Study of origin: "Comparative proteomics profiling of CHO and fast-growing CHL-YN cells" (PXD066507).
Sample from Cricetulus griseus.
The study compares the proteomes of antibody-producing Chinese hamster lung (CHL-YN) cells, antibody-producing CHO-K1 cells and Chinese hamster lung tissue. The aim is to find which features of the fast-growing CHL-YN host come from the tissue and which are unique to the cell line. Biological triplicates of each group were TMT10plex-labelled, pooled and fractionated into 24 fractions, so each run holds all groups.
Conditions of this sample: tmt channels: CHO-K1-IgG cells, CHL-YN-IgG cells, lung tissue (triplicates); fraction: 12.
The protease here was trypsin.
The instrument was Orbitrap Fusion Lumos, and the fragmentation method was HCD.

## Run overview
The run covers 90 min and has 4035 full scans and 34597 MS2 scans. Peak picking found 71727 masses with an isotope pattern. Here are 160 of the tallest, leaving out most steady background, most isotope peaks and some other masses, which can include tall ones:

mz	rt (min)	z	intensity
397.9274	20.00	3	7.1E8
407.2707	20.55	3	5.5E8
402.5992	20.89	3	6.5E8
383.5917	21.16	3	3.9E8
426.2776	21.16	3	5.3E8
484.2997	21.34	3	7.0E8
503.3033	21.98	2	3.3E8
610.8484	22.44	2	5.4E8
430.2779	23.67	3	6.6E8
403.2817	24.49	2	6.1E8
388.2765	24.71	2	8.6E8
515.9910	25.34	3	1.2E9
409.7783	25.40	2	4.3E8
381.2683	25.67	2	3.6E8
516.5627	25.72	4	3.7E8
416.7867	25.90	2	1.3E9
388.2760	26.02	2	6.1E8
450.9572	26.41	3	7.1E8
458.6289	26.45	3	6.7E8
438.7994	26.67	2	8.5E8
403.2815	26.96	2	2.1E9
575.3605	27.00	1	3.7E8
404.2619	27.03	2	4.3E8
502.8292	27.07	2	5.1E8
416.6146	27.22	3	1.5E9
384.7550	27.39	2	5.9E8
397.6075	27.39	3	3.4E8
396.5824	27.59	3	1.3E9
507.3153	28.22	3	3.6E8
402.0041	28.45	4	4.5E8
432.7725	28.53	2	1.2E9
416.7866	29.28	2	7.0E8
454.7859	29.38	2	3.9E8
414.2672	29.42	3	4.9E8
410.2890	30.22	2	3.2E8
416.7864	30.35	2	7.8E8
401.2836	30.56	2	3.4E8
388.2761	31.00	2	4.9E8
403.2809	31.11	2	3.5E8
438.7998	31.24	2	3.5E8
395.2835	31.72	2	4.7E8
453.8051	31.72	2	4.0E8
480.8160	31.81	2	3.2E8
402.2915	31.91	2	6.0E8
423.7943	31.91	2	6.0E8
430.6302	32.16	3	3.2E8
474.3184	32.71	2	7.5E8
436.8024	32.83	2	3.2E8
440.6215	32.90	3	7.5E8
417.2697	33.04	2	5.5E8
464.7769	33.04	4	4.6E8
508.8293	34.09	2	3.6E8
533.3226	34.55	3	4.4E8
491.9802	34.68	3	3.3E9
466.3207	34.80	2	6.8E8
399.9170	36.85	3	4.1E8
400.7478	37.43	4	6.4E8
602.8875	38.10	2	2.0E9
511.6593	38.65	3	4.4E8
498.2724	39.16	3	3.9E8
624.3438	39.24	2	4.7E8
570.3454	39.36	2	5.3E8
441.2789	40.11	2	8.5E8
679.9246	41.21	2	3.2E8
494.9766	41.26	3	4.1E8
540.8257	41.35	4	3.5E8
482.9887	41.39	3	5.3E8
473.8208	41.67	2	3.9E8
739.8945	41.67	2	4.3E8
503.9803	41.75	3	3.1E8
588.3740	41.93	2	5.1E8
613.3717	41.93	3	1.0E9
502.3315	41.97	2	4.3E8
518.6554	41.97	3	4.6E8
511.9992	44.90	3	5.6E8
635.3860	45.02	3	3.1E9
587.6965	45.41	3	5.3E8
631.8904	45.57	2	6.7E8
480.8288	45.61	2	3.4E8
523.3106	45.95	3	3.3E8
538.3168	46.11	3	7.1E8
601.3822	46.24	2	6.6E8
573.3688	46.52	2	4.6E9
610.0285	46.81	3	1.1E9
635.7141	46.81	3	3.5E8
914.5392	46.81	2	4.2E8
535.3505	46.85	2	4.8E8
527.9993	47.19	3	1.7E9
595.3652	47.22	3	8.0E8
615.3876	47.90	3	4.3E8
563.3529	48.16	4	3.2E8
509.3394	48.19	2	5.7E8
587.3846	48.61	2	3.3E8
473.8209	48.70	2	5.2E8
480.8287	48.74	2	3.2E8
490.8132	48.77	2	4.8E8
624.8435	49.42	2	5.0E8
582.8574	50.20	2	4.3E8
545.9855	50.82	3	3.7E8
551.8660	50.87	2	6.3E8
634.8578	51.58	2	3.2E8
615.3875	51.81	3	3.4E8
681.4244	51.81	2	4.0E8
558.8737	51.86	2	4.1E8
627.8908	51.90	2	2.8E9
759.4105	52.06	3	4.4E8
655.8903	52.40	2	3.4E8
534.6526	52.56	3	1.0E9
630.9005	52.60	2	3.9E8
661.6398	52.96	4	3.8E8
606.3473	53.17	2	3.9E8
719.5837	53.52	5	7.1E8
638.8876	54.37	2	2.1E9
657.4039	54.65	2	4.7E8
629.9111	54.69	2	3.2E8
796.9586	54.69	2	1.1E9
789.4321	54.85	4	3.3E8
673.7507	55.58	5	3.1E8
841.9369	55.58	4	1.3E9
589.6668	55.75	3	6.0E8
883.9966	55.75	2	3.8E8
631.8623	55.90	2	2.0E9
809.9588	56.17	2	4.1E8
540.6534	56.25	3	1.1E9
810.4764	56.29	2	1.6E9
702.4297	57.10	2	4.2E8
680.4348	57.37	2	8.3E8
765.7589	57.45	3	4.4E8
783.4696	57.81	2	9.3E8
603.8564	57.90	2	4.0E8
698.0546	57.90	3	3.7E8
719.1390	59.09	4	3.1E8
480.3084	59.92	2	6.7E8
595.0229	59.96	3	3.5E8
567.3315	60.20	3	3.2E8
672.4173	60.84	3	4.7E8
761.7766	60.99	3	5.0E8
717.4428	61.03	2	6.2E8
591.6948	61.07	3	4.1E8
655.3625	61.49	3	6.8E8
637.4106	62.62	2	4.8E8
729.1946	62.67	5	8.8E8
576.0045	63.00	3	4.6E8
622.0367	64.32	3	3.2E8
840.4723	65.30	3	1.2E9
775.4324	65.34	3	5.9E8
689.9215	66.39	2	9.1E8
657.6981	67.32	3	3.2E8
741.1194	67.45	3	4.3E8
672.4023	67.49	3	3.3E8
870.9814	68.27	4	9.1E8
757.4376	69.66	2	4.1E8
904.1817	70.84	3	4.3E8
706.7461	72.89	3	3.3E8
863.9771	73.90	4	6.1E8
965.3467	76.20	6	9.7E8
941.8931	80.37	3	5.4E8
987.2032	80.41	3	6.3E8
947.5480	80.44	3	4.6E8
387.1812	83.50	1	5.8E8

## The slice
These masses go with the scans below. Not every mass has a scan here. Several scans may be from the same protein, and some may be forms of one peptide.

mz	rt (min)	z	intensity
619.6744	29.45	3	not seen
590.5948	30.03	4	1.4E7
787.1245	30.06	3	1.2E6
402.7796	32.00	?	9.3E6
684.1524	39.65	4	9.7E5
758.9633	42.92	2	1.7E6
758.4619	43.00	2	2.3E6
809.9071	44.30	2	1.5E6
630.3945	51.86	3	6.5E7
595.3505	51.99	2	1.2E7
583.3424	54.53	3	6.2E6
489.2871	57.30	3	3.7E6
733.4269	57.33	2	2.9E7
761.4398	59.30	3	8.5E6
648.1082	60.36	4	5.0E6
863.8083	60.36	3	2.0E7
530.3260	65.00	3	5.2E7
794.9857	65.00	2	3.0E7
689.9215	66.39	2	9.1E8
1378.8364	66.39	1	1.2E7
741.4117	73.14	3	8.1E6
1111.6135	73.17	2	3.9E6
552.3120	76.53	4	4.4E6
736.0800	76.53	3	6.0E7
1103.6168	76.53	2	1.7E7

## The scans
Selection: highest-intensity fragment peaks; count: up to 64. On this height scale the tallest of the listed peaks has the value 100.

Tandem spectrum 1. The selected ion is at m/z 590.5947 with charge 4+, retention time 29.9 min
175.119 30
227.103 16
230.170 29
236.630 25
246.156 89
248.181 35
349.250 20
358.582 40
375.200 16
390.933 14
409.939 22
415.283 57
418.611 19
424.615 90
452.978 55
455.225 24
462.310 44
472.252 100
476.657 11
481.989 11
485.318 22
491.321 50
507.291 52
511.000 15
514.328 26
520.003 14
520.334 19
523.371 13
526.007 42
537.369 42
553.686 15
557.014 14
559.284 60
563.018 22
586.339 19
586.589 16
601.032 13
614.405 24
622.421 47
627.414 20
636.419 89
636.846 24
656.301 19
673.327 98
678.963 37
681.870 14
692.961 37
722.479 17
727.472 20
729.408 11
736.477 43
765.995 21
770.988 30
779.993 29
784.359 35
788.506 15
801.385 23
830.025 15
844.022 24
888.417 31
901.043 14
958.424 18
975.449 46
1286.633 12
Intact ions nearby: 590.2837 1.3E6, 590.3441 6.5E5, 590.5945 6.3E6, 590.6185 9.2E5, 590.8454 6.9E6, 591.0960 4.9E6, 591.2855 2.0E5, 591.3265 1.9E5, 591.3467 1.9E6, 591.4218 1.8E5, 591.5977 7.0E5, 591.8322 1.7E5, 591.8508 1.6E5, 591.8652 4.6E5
Assigned peaks: y1 (175.119), y2 (246.156), y3 (375.200), y4 (472.252), y4(2+) (236.630), y5 (559.284), y6 (673.327), y7 (801.385), y8 (888.417), y9 (975.449), y12 (1286.633), b3(2+) (537.369), b3(3+) (358.582), b4(3+) (390.933), b5(2+) (636.419), b5(3+) (424.615), b6(2+) (692.961), b6(3+) (462.310), b7(2+) (736.477), b7(3+) (491.321), b8(2+) (779.993), b8(3+) (520.334), b9(2+) (844.022), b9(3+) (563.018), b10(2+) (901.043), b10(3+) (601.032), y4-NH3 (455.225), y6-NH3 (656.301), y7-NH3 (784.359), y9-NH3 (958.424), b5-H2O(2+) (627.414), b7-H2O(2+) (727.472), b8-H2O(2+) (770.988), precursor-NH3(4+) (586.339), internal EP (227.103), intact tag (230.170), precursor-NH3(4+) M+1 (586.589)
Interpretation: (tmt)-K(tmt)K(tmt)EPTISSQNSPEAR (confidence 99%)

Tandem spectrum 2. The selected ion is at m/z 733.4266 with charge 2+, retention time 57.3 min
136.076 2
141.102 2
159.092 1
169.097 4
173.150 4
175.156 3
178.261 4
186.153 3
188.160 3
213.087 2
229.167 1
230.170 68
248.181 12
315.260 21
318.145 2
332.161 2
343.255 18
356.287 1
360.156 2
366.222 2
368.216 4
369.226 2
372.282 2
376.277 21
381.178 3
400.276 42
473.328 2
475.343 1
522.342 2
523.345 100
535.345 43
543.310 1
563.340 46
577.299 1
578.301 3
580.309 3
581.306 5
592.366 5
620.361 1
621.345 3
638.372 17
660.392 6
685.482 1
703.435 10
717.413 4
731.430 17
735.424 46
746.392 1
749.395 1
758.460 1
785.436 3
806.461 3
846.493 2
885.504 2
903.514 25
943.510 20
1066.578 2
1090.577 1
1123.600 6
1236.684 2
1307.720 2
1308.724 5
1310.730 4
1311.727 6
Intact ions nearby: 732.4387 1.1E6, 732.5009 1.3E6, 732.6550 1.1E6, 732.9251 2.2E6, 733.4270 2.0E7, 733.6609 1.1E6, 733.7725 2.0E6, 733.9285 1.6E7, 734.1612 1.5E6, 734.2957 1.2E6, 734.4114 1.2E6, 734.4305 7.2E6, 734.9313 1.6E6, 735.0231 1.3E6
Assigned peaks: y1 (376.277), y2 (523.345), y3 (638.372), y4 (735.424), y4(2+) (368.216), y5 (806.461), y6 (903.514), y7 (1066.578), y8 (1123.600), b1 (343.255), b2 (400.276), b3 (563.340), b4 (660.392), b5 (731.430), b7 (943.510), b8 (1090.577), y3-H2O (620.361), y3-NH3 (621.345), y4-H2O (717.413), a1 (315.260), a2 (372.282), a3 (535.345), a5 (703.435), internal PA-CO (141.102), internal PA (169.097), internal PN(deam) (213.087), internal GYP (318.145), internal YPA (332.161), internal PN(deam)F (360.156), internal PAPN(deam) (381.178), Y immonium (136.076), intact tag (230.170)
Interpretation: (tmt)-IGYPAPN(deam)FK(tmt) (confidence 99%)

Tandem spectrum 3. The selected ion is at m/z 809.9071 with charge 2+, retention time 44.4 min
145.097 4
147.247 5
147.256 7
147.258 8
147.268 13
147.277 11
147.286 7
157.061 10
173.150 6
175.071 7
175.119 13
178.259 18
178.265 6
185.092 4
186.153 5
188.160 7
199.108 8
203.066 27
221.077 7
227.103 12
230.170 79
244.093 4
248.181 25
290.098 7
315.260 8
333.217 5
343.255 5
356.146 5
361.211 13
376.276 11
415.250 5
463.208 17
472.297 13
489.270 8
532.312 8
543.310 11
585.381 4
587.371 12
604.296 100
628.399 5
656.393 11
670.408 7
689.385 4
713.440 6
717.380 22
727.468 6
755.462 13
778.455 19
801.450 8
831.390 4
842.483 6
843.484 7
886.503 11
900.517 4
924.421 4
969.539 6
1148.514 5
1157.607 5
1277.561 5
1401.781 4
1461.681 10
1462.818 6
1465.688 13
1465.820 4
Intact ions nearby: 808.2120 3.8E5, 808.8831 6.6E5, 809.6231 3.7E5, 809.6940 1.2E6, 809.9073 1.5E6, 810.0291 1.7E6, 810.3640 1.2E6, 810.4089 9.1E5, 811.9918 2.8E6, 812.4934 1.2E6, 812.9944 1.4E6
Assigned peaks: y1 (175.119), y3 (463.208), b1 (343.255), b2 (472.297), b3 (585.381), b4 (713.440), b5 (842.483), a1 (315.260), intact tag (230.170)
Interpretation: (tmt)-LELQEAQDQC(cam)R (confidence 90%)

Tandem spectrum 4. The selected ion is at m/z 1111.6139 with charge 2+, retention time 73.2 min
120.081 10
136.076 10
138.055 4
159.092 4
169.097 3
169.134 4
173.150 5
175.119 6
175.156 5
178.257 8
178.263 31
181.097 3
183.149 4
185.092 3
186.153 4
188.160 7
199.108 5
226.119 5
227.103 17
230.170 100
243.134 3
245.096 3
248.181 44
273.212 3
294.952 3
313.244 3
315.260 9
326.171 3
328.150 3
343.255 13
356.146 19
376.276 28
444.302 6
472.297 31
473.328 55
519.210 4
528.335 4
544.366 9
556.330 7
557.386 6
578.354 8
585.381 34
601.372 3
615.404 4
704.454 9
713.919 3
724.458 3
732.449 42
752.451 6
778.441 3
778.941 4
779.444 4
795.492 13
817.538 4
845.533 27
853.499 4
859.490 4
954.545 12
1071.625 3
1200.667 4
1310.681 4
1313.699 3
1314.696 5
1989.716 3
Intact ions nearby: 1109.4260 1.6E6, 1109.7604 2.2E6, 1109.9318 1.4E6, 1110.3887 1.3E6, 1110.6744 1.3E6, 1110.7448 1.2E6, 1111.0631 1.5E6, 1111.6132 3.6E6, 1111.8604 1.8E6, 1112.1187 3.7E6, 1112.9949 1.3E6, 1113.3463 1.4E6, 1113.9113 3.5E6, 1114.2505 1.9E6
Assigned peaks: y1 (376.276), y2 (473.328), y3 (544.366), y4 (615.404), y6 (859.490), b1 (343.255), b2 (472.297), b3 (585.381), b4 (732.449), b5 (845.533), b7 (1071.625), b8 (1200.667), y6-CH4SO (795.492), y10-CH4SO (1313.699), a1 (315.260), a2 (444.302), a3 (557.386), a4 (704.454), a5 (817.538), internal AP (169.097), internal PE-CO (199.108), internal PE (227.103), internal EL (243.134), internal PM(ox) (245.096), internal PEE (356.146), internal PEEY (519.210), F immonium (120.081), Y immonium (136.076), intact tag (230.170)
Interpretation: (tmt)-LELFLPEEYPM(ox)AAPK(tmt) (confidence 99%)

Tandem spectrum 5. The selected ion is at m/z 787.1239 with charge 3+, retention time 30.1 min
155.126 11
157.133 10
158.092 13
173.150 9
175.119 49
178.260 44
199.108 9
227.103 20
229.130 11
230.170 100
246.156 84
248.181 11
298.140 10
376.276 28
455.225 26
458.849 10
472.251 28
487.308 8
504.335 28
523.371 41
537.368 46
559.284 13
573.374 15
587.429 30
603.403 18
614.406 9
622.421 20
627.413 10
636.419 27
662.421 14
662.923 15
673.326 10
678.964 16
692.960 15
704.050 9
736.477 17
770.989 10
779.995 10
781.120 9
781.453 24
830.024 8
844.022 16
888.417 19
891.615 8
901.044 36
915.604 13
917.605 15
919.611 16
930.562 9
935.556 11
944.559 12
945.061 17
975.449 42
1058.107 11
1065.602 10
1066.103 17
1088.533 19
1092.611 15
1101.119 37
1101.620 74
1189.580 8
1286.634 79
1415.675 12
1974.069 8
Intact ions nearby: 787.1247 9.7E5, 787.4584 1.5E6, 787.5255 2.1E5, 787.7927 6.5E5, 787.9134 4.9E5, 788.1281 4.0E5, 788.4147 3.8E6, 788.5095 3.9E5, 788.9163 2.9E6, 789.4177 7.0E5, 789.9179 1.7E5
The same neutral mass as scan 1, in a different charge state and at about the same time. Recurring here: scan 1's y1, y2, y4, y5, y6, y8, y9 and y12.
Assigned peaks: y1 (175.119), y2 (246.156), y4 (472.251), y5 (559.284), y6 (673.326), y8 (888.417), y9 (975.449), y10 (1088.533), y11 (1189.580), y12 (1286.634), y13 (1415.675), b1 (587.429), b3(2+) (537.368), b5(2+) (636.419), b6(2+) (692.960), b7(2+) (736.477), b8(2+) (779.995), b9(2+) (844.022), b10(2+) (901.044), b11(2+) (944.559), y1-NH3 (158.092), y2-NH3 (229.130), y4-NH3 (455.225), b5-H2O(2+) (627.413), b8-H2O(2+) (770.989), b11-H2O(2+) (935.556), precursor-H2O(3+) (781.120), precursor-NH3(3+) (781.453), internal PT (199.108), internal EP (227.103), internal PEA (298.140), internal K(tmt)E (487.308), intact tag (230.170), b11(2+) M+1 (945.061)
Interpretation: (tmt)-K(tmt)K(tmt)EPTISSQNSPEAR (confidence 99%)

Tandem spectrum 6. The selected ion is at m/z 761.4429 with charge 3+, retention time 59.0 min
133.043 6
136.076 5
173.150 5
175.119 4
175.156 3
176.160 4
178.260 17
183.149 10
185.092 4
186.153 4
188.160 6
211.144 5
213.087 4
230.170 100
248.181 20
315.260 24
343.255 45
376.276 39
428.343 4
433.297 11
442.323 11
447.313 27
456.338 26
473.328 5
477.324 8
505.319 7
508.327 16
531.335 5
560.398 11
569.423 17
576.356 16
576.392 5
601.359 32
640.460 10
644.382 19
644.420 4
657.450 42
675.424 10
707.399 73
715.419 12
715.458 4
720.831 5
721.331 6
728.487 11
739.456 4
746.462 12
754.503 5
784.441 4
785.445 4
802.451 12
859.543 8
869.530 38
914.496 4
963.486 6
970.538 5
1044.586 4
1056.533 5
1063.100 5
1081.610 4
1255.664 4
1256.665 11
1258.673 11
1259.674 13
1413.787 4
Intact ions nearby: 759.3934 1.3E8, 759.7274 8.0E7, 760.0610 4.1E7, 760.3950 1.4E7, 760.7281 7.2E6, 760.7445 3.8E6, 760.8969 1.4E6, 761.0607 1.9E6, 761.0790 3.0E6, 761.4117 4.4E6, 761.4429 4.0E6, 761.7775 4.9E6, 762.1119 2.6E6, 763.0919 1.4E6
Assigned peaks: y1 (376.276), y2 (505.319), y3 (576.356), y4 (675.424), y5 (746.462), y6 (859.543), y7(2+) (508.327), y9(2+) (601.359), y11 (1413.787), y11(2+) (707.399), y16(2+) (970.538), b1 (343.255), b2 (456.338), b3 (569.423), b4 (640.460), b5 (754.503), b6 (869.530), b8 (1081.610), a1 (315.260), a2 (428.343), internal DP-CO (185.092), internal DP (213.087), intact tag (230.170)
Interpretation: (tmt)-IILANDPDADRLAVAEK(tmt) (confidence 99%)

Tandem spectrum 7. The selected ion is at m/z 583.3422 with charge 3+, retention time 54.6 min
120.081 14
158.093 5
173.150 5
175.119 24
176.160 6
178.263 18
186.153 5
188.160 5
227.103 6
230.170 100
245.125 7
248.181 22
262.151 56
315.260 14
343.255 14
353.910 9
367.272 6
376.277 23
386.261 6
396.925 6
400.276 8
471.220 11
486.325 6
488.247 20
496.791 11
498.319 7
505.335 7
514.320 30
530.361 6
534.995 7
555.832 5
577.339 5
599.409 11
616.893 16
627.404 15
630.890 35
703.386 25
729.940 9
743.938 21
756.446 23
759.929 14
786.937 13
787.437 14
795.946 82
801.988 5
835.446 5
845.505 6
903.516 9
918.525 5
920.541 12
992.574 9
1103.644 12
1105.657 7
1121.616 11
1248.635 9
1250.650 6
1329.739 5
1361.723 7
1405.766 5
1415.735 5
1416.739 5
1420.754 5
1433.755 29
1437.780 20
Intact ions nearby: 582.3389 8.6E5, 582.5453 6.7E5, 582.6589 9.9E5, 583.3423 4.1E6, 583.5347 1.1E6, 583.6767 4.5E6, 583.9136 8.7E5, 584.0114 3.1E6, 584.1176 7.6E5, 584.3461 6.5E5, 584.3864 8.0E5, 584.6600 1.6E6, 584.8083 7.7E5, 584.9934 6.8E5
Assigned peaks: y1 (175.119), y2 (262.151), y4 (488.247), y5 (845.505), y6 (992.574), y6(2+) (496.791), y7 (1121.616), y10 (1405.766), y10(2+) (703.386), b1 (343.255), b2 (400.276), b3 (514.320), b4 (627.404), b5 (756.446), b6 (903.516), b7(2+) (630.890), b9(2+) (743.938), y1-NH3 (158.093), y2-NH3 (245.125), y4-NH3 (471.220), a1 (315.260), a3 (486.325), a4 (599.409), precursor-H2O(3+) (577.339), internal PE (227.103), internal FK(tmt) (505.335), F immonium (120.081), intact tag (230.170)
Interpretation: (tmt)-LGNIEFK(tmt)PESR (confidence 99%)

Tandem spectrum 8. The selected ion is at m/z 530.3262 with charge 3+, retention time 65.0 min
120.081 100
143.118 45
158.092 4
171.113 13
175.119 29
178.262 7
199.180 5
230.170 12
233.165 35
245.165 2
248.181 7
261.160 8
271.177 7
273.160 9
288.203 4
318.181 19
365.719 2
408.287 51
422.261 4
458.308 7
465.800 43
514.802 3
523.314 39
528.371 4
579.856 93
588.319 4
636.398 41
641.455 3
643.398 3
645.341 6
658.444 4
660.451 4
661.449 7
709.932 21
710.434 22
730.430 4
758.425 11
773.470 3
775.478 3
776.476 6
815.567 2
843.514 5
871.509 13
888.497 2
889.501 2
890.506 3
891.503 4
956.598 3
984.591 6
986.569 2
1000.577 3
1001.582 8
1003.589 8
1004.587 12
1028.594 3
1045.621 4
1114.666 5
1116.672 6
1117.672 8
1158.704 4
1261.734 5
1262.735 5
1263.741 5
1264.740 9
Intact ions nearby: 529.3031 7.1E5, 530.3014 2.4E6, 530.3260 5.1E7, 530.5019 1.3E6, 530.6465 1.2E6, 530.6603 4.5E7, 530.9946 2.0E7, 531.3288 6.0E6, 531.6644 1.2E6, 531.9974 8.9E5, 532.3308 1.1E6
Assigned peaks: y1 (175.119), y2 (288.203), y4 (458.308), y5 (815.567), y5(2+) (408.287), y6(2+) (465.800), y7 (1045.621), y7(2+) (523.314), y8 (1158.704), y8(2+) (579.856), y9(2+) (636.398), y10(2+) (709.932), b2 (171.113), b3 (318.181), y1-NH3 (158.092), y2-NH3 (271.177), y7-NH3 (1028.594), y7-NH3(2+) (514.802), a2 (143.118), internal LF-CO (233.165), internal LF (261.160), internal K(tmt)GI (528.371), internal DDK(tmt) (588.319), internal K(tmt)GIL (641.455), internal DK(tmt)GI (643.398), internal DDK(tmt)G (645.341), F immonium (120.081), intact tag (230.170), y10(2+) M+1 (710.434)
Interpretation: GLFIIDDK(tmt)GILR (confidence 99%)

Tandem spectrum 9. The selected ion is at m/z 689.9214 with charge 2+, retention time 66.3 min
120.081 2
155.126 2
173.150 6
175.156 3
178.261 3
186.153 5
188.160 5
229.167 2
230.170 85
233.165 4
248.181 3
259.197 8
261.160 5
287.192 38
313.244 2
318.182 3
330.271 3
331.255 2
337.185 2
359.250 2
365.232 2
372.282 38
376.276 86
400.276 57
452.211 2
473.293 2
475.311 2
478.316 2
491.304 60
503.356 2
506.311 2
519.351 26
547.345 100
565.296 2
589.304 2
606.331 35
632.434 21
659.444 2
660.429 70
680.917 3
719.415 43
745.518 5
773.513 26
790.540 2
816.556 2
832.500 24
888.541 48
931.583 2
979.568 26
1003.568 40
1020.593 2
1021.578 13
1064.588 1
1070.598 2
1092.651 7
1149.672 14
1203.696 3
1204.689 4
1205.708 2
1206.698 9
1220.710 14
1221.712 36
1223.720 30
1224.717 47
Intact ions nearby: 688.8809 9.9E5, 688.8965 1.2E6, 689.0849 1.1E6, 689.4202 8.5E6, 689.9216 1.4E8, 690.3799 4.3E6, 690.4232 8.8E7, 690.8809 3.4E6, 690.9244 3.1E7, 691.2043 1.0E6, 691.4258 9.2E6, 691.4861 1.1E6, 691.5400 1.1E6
Assigned peaks: y1 (376.276), y2 (491.304), y3 (606.331), y4 (719.415), y5 (832.500), y6 (979.568), y7 (1092.651), b1 (287.192), b2 (400.276), b3 (547.345), b4 (660.429), b5 (773.513), b6 (888.541), b7 (1003.568), y1-NH3 (359.250), y2-H2O (473.293), y3-NH3 (589.304), a1 (259.197), a2 (372.282), a3 (519.351), a4 (632.434), a5 (745.518), precursor-H2O(2+) (680.917), internal LF-CO (233.165), internal LF (261.160), F immonium (120.081), intact tag (230.170)
Interpretation: (tmt)-GLFIIDDK(tmt) (confidence 99%)

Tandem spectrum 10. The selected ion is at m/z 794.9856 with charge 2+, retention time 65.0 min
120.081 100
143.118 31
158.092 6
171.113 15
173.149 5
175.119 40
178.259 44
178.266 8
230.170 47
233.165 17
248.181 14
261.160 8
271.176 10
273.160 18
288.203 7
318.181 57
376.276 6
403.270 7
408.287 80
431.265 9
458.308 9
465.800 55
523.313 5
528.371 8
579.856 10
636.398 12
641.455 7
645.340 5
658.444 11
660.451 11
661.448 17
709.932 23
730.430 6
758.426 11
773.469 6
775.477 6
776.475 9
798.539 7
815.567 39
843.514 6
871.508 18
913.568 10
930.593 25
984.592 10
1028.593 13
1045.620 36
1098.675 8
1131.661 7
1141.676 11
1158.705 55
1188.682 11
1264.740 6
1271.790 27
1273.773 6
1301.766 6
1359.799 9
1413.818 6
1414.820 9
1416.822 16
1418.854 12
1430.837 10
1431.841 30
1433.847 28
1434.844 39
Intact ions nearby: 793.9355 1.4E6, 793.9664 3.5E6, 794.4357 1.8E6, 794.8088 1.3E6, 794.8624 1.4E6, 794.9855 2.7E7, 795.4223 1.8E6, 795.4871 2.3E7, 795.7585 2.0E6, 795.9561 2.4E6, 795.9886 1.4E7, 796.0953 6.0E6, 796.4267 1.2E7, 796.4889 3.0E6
Same neutral mass as scan 8, at another charge and at about the same time. The peaks in common include scan 8's y5, y6(2+), y7, y7(2+), y8, y8(2+), y9(2+) and y10(2+).
Assigned peaks: y1 (175.119), y2 (288.203), y4 (458.308), y5 (815.567), y6 (930.593), y6(2+) (465.800), y7 (1045.620), y7(2+) (523.313), y8 (1158.705), y8(2+) (579.856), y9 (1271.790), y9(2+) (636.398), y10 (1418.854), y10(2+) (709.932), b2 (171.113), b3 (318.181), b4 (431.265), b8 (1131.661), b9 (1188.682), b10 (1301.766), y1-NH3 (158.092), y2-NH3 (271.176), y5-NH3 (798.539), y6-NH3 (913.568), y7-NH3 (1028.593), y8-NH3 (1141.676), a2 (143.118), a4 (403.270), a10 (1273.773), internal LF-CO (233.165), internal LF (261.160), internal K(tmt)GI (528.371), internal K(tmt)GIL (641.455), internal DDK(tmt)G (645.340), F immonium (120.081), intact tag (230.170)
Interpretation: GLFIIDDK(tmt)GILR (confidence 99%)

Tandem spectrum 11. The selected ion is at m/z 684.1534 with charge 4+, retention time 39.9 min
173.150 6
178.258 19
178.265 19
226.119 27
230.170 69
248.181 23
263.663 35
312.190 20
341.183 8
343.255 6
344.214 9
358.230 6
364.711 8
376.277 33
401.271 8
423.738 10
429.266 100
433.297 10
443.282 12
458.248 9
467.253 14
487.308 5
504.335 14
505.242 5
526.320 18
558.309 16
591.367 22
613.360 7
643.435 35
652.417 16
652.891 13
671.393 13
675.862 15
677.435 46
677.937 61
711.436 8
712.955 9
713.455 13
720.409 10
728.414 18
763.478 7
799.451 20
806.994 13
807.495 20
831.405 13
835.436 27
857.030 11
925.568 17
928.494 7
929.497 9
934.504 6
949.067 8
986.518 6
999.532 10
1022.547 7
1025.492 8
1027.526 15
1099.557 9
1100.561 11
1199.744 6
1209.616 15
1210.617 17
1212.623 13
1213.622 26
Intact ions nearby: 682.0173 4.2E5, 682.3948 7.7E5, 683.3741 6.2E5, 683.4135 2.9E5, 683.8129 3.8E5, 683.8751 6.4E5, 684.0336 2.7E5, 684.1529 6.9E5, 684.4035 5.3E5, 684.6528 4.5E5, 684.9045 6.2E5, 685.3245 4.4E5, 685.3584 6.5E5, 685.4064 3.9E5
Assigned peaks: y1 (376.277), y2 (433.297), y4 (643.435), y8(2+) (677.435), y9(2+) (712.955), y10(2+) (763.478), y11(2+) (806.994), b2 (358.230), b3 (429.266), b4 (526.320), b10 (1022.547), a3 (401.271), internal GAP (226.119), internal PQQK(tmt) (711.436), intact tag (230.170), y8(2+) M+1 (677.937), y9(2+) M+1 (713.455), y11(2+) M+1 (807.495)
Interpretation: (tmt)-AGAPPPSGSAVSTAPQQK(tmt)PIGK(tmt) (confidence 99%)

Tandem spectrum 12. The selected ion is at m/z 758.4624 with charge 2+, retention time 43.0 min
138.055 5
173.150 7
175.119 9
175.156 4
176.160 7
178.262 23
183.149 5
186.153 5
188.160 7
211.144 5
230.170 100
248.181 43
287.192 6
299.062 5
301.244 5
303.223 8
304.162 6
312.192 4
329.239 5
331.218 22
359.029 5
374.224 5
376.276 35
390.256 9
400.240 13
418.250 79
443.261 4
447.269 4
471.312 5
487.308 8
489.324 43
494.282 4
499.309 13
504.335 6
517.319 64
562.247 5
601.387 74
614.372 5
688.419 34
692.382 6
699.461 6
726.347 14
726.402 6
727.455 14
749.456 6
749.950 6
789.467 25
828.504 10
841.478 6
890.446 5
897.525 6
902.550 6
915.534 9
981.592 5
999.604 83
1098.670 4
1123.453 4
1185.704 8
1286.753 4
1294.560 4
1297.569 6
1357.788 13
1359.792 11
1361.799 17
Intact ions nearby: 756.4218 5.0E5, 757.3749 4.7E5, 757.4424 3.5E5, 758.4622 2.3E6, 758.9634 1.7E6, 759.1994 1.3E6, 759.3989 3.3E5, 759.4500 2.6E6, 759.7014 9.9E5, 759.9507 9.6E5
Assigned peaks: y1 (376.276), y2 (504.335), y3 (601.387), y4 (688.419), y5 (789.467), y6 (902.550), y7 (999.604), y8 (1098.670), y9 (1185.704), b1 (331.218), b2 (418.250), b3 (517.319), b4 (614.372), b5 (727.455), b6 (828.504), b7 (915.534), y2-NH3 (487.308), y6-NH3(2+) (443.261), y7-H2O (981.592), b2-H2O (400.240), b3-H2O (499.309), b7-H2O (897.525), a1 (303.223), a2 (390.256), a3 (489.324), a5 (699.461), precursor-H2O(2+) (749.456), precursor-NH3(2+) (749.950), internal PL-CO (183.149), internal PL (211.144), internal PLT (312.192), intact tag (230.170)
Interpretation: (tmt)-TSVPLTSPQK(tmt) (confidence 99%)

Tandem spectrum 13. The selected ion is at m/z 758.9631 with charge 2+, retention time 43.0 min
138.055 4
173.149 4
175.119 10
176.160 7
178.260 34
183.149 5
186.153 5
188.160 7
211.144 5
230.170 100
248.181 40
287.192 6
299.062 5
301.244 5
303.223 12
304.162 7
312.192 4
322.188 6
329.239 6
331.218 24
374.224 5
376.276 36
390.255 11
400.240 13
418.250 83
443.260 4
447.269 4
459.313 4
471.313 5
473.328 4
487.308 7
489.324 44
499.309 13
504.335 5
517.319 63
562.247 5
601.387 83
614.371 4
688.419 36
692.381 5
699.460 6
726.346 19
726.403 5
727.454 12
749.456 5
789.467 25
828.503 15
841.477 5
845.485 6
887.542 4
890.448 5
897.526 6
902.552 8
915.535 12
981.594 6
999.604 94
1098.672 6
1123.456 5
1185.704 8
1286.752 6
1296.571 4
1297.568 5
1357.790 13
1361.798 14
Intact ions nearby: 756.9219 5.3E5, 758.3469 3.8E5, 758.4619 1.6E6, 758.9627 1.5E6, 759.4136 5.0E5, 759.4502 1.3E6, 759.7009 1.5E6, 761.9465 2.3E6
Assigned peaks: y1 (376.276), y2 (504.335), y3 (601.387), y4 (688.419), y5 (789.467), y6 (902.552), y7 (999.604), y8 (1098.672), y9 (1185.704), b1 (331.218), b2 (418.250), b3 (517.319), b4 (614.371), b5 (727.454), b6 (828.503), b7 (915.535), y2-NH3 (487.308), y7-H2O (981.594), b2-H2O (400.240), b3-H2O (499.309), b7-H2O (897.526), a1 (303.223), a2 (390.255), a3 (489.324), a5 (699.460), a7 (887.542), precursor-H2O(2+) (749.456), internal PL-CO (183.149), internal PL (211.144), internal PLT (312.192), intact tag (230.170)
Interpretation: (tmt)-TSVPLTSPQK(tmt) picked at isotope +1 (confidence 99%)

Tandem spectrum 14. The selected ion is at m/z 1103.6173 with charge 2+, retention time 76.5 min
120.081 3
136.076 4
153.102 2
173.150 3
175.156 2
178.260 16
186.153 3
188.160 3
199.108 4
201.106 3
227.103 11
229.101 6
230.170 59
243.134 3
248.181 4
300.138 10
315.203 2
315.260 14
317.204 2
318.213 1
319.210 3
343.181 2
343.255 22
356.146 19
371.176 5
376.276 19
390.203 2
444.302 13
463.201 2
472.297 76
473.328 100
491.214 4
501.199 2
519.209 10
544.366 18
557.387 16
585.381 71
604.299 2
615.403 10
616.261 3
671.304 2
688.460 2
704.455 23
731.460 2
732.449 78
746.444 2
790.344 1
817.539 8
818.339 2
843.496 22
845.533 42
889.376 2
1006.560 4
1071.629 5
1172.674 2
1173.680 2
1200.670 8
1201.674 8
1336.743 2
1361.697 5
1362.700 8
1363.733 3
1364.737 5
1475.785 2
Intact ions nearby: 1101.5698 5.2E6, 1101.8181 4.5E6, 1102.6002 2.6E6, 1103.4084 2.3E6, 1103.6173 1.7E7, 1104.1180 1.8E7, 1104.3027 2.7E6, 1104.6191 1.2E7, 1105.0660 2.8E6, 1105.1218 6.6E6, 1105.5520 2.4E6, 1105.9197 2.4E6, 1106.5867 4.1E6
Relative to scan 4, the neutral mass is about 15.99 Da lighter. The peaks in common include that scan's b4, b5, b7, b8, y1, y2, y3 and y4. Moved by the same mass: that scan's y6 to 843.496.
Assigned peaks: y1 (376.276), y2 (473.328), y3 (544.366), y4 (615.403), y5 (746.444), y6 (843.496), y7 (1006.560), y10 (1361.697), b1 (343.255), b2 (472.297), b3 (585.381), b4 (732.449), b5 (845.533), b7 (1071.629), b8 (1200.670), b9 (1363.733), a1 (315.260), a2 (444.302), a3 (557.387), a4 (704.455), a5 (817.539), a8 (1172.674), internal PE-CO (199.108), internal PM-CO (201.106), internal PE (227.103), internal PM (229.101), internal EL (243.134), internal PMA (300.138), internal PEE (356.146), internal PMAA (371.176), internal ELF (390.203), internal YPMA (463.201), internal PEEY (519.209), internal PEEYP (616.261), F immonium (120.081), Y immonium (136.076), intact tag (230.170), a8 M+1 (1173.680), b8 M+1 (1201.674)
Interpretation: (tmt)-LELFLPEEYPMAAPK(tmt) (confidence 99%)

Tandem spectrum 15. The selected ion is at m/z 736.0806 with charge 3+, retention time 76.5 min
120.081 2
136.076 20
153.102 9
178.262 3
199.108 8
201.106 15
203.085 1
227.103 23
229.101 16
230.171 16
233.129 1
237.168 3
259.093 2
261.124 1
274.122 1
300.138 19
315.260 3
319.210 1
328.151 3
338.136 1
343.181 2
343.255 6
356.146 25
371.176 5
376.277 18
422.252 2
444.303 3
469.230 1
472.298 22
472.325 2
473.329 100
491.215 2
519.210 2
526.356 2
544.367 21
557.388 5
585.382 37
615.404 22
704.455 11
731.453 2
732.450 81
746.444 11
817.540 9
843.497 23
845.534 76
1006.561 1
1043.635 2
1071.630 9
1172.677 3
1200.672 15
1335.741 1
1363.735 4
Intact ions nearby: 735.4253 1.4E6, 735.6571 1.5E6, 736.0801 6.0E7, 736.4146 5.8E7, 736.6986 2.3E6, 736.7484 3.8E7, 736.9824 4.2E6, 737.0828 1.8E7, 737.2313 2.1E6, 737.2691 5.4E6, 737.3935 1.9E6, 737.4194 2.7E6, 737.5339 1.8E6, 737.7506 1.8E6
The same neutral mass as scan 14, at another charge and at about the same time. Shared peaks include scan 14's b9, y1, y2, y3, y4, y5, y6 and y7.
Assigned peaks: y1 (376.277), y2 (473.329), y2(2+) (237.168), y3 (544.367), y4 (615.404), y5 (746.444), y6 (843.497), y6(2+) (422.252), y7 (1006.561), b1 (343.255), b2 (472.298), b3 (585.382), b4 (732.450), b5 (845.534), b7 (1071.630), b8 (1200.672), b9 (1363.735), y3-H2O (526.356), a1 (315.260), a2 (444.303), a3 (557.388), a4 (704.455), a5 (817.540), a7 (1043.635), a8 (1172.677), a9 (1335.741), internal PE-CO (199.108), internal PM-CO (201.106), internal MA (203.085), internal PE (227.103), internal PM (229.101), internal YP-CO (233.129), internal EE (259.093), internal YP (261.124), internal MAA (274.122), internal PMA (300.138), internal PEE-H2O (338.136), internal PEE (356.146), internal PMAA (371.176), internal LPEE (469.230), internal PEEY (519.210), F immonium (120.081), Y immonium (136.076), intact tag (230.171)
Interpretation: (tmt)-LELFLPEEYPMAAPK(tmt) (confidence 99%)

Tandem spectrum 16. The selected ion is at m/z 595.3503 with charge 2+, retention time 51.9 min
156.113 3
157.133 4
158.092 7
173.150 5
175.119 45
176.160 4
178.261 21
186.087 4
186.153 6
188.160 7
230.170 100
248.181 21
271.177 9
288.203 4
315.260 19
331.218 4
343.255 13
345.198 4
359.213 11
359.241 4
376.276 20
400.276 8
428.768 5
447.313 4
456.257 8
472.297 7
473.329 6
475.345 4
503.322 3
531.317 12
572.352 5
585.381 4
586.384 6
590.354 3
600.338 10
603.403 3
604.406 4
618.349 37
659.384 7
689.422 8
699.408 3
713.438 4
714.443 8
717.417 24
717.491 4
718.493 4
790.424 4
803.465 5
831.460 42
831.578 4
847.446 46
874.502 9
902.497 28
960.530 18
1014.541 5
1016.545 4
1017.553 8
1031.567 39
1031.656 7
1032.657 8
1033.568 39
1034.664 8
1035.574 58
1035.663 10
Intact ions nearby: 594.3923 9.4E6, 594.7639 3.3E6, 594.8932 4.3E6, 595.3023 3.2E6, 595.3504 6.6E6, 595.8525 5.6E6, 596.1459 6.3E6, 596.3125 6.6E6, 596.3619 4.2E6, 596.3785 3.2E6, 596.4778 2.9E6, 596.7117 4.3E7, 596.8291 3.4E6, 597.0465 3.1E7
Assigned peaks: y1 (175.119), y2 (288.203), y3 (359.241), y5 (572.352), y6 (659.384), y7 (790.424), y8 (847.446), b1 (343.255), b2 (400.276), b3 (531.317), b4 (618.349), b5 (717.417), b6 (831.460), b7 (902.497), y1-NH3 (158.092), y2-NH3 (271.177), y4-NH3 (456.257), b4-H2O (600.338), b5-H2O (699.408), a1 (315.260), a3 (503.322), a4 (590.354), a5 (689.422), a6 (803.465), a7 (874.502), internal NA (186.087), intact tag (230.170)
Interpretation: (tmt)-IGMSVNAIR (confidence 99%)

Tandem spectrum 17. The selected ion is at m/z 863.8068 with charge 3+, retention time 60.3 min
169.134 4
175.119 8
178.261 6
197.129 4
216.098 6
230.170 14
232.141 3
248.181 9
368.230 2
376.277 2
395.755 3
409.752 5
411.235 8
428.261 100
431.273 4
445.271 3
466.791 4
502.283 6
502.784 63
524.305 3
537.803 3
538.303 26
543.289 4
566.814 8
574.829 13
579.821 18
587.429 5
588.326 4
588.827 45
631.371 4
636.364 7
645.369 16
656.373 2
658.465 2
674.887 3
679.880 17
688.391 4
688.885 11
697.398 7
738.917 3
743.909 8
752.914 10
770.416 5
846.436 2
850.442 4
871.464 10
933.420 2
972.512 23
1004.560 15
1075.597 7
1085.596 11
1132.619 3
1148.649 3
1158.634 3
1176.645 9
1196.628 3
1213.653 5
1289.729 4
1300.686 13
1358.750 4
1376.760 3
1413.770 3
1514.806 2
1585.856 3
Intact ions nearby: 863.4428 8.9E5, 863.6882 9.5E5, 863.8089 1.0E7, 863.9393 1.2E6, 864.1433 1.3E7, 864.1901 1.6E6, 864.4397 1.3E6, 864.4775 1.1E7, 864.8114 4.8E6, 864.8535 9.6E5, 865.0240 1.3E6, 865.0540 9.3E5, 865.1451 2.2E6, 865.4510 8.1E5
Assigned peaks: y1 (175.119), y2 (232.141), y4 (428.261), y5 (543.289), y6 (656.373), y7 (770.416), y8 (871.464), y9 (972.512), y10 (1085.596), y11 (1213.653), y12 (1300.686), y13 (1413.770), y14 (1514.806), y15 (1585.856), b1 (587.429), b2 (658.465), b3(2+) (409.752), b4(2+) (445.271), b5 (1004.560), b5(2+) (502.784), b6 (1075.597), b6(2+) (538.303), b7 (1176.645), b7(2+) (588.827), b8 (1289.729), b8(2+) (645.369), b9 (1376.760), b9(2+) (688.885), b10(2+) (752.914), y4-NH3 (411.235), y11-NH3 (1196.628), b7-H2O (1158.634), b7-H2O(2+) (579.821), b8-H2O(2+) (636.364), b9-H2O (1358.750), b9-H2O(2+) (679.880), b10-H2O(2+) (743.909), a7 (1148.649), internal PV-CO (169.134), internal PV (197.129), internal SQ (216.098), intact tag (230.170)
Interpretation: (tmt)-K(tmt)AC(cam)ADATLSQITTNIDPVGR (confidence 99%)

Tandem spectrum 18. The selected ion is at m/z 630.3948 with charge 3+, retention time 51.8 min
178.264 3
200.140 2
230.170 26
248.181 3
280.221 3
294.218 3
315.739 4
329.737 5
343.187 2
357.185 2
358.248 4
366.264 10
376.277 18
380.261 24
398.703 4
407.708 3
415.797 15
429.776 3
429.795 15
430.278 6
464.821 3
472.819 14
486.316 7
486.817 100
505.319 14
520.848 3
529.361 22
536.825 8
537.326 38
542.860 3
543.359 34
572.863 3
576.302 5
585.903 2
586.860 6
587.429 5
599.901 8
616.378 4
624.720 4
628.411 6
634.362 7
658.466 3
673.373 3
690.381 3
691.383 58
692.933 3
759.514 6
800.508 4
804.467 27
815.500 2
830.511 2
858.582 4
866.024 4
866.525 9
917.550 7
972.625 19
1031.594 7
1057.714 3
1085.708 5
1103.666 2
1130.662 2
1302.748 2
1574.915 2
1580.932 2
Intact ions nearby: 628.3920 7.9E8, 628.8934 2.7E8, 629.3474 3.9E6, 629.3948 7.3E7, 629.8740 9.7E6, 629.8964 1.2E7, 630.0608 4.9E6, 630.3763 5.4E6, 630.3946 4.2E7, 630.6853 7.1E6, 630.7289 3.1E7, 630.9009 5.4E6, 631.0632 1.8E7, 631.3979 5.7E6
Assigned peaks: y1 (376.277), y2 (505.319), y3 (634.362), y4 (691.383), y5 (804.467), y6 (917.550), y7 (1031.594), y8 (1130.662), y10 (1302.748), b1 (587.429), b1(2+) (294.218), b2 (658.466), b2(2+) (329.737), b3 (759.514), b3(2+) (380.261), b4 (858.582), b4(2+) (429.795), b5 (972.625), b5(2+) (486.817), b6 (1085.708), b6(2+) (543.359), b7(2+) (599.901), b8(2+) (628.411), b9(2+) (692.933), y4-H2O (673.373), a6 (1057.714), precursor-NH3(3+) (624.720), intact tag (230.170)
Interpretation: (tmt)-K(tmt)ATVNLLGEEK(tmt) (confidence 99%)

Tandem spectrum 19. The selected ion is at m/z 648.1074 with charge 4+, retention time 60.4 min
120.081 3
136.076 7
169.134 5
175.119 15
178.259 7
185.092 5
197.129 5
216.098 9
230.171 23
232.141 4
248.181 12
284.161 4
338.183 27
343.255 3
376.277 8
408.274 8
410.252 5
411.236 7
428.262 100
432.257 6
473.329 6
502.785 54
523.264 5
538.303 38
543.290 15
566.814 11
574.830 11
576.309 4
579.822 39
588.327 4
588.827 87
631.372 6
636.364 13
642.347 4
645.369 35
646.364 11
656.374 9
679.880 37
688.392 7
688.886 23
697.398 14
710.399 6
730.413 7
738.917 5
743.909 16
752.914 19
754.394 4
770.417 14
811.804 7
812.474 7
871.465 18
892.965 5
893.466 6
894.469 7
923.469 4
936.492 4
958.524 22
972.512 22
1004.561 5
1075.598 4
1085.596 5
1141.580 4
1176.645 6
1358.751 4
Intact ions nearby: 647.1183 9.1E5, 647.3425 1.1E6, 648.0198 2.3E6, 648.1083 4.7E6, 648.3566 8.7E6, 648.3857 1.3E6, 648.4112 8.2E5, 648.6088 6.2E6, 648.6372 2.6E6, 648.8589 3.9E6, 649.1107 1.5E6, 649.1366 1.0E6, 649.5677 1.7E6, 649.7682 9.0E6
The same neutral mass as scan 17, in a different charge state and at about the same time. The peaks in common include that scan's y2, y4, y5, y6, y7, y8, y9 and y10.
Assigned peaks: y1 (175.119), y2 (232.141), y4 (428.262), y5 (543.290), y6 (656.374), y7 (770.417), y8 (871.465), y9 (972.512), y10 (1085.596), b5 (1004.561), b5(2+) (502.785), b6 (1075.598), b6(2+) (538.303), b7 (1176.645), b7(2+) (588.827), b8(2+) (645.369), b9(2+) (688.886), b10(2+) (752.914), y4-H2O (410.252), y4-NH3 (411.236), b7-H2O(2+) (579.822), b8-H2O(2+) (636.364), b9-H2O (1358.751), b9-H2O(2+) (679.880), b10-H2O(2+) (743.909), b14-H2O(2+) (958.524), internal PV-CO (169.134), internal PV (197.129), internal SQ (216.098), intact tag (230.171)
Interpretation: (tmt)-K(tmt)AC(cam)ADATLSQITTNIDPVGR (confidence 99%)

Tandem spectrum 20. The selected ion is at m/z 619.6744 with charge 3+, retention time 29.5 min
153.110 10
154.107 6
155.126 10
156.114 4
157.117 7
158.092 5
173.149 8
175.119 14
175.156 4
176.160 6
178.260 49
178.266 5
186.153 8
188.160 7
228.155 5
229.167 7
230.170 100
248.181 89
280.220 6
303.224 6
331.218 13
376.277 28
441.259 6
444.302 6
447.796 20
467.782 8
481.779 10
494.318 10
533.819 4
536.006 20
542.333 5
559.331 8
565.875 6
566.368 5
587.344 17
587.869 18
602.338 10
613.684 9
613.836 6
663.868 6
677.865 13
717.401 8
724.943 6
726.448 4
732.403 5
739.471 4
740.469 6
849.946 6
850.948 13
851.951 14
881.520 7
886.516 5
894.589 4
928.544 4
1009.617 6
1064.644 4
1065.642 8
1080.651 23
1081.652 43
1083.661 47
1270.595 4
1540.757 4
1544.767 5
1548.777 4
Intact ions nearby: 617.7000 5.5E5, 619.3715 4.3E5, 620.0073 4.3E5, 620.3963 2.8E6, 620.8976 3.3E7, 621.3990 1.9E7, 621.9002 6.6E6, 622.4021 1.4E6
Assigned peaks: y1 (175.119), y6 (732.403), y10 (1270.595), b4(2+) (481.779), b6(2+) (613.836), b7(2+) (677.865), y1-NH3 (158.092), intact tag (230.170)
Interpretation: (tmt)-K(tmt)NC(cam)TYTQVQTR (confidence 90%)

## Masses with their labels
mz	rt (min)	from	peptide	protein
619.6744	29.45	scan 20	(tmt)-K(tmt)NC(cam)TYTQVQTR	Tcea1
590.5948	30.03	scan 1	(tmt)-K(tmt)K(tmt)EPTISSQNSPEAR	Tcea1
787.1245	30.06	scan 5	(tmt)-K(tmt)K(tmt)EPTISSQNSPEAR	Tcea1
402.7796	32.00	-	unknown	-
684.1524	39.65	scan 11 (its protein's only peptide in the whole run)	(tmt)-AGAPPPSGSAVSTAPQQK(tmt)PIGK(tmt)	Srpk2 (rests on one peptide)
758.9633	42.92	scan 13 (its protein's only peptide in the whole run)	(tmt)-TSVPLTSPQK(tmt) picked at isotope +1	Gm2a (rests on one peptide)
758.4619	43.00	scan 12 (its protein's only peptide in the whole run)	(tmt)-TSVPLTSPQK(tmt)	Gm2a (rests on one peptide)
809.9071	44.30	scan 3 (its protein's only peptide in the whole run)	(tmt)-LELQEAQDQC(cam)R	Clip2 (rests on one peptide)
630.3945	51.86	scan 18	(tmt)-K(tmt)ATVNLLGEEK(tmt)	Reep5
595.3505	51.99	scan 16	(tmt)-IGMSVNAIR	Tcea1
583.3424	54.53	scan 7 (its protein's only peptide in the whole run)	(tmt)-LGNIEFK(tmt)PESR	Myo1b (rests on one peptide)
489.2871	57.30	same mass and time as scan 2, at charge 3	(tmt)-IGYPAPN(deam)FK(tmt)	PRDX1
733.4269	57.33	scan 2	(tmt)-IGYPAPN(deam)FK(tmt)	PRDX1
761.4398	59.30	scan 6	(tmt)-IILANDPDADRLAVAEK(tmt)	Pgm2
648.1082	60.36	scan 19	(tmt)-K(tmt)AC(cam)ADATLSQITTNIDPVGR	a variant or close relative of GNB1
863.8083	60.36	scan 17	(tmt)-K(tmt)AC(cam)ADATLSQITTNIDPVGR	a variant or close relative of GNB1
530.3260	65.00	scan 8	GLFIIDDK(tmt)GILR	PRDX1
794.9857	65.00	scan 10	GLFIIDDK(tmt)GILR	PRDX1
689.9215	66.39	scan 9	(tmt)-GLFIIDDK(tmt)	PRDX1
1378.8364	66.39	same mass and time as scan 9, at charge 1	(tmt)-GLFIIDDK(tmt)	PRDX1
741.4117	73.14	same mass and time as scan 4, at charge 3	(tmt)-LELFLPEEYPM(ox)AAPK(tmt)	Ube2n
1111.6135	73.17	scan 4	(tmt)-LELFLPEEYPM(ox)AAPK(tmt)	Ube2n
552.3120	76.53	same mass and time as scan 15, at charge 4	(tmt)-LELFLPEEYPMAAPK(tmt)	Ube2n
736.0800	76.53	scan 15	(tmt)-LELFLPEEYPMAAPK(tmt)	Ube2n
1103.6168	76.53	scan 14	(tmt)-LELFLPEEYPMAAPK(tmt)	Ube2n

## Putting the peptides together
- Scans 1, 5, 16 and 20: 3 peptides of Transcription elongation factor (Tcea1, A0A9J7FDU0). These scans cover residues 46-54, 90-104 and 269-279 of its 301 residues.
- Scans 2, 8, 9 and 10: 3 peptides of Peroxiredoxin-1 (PRDX1, Q9JKY1). These scans cover residues 8-16 and 129-140 of its 199 residues.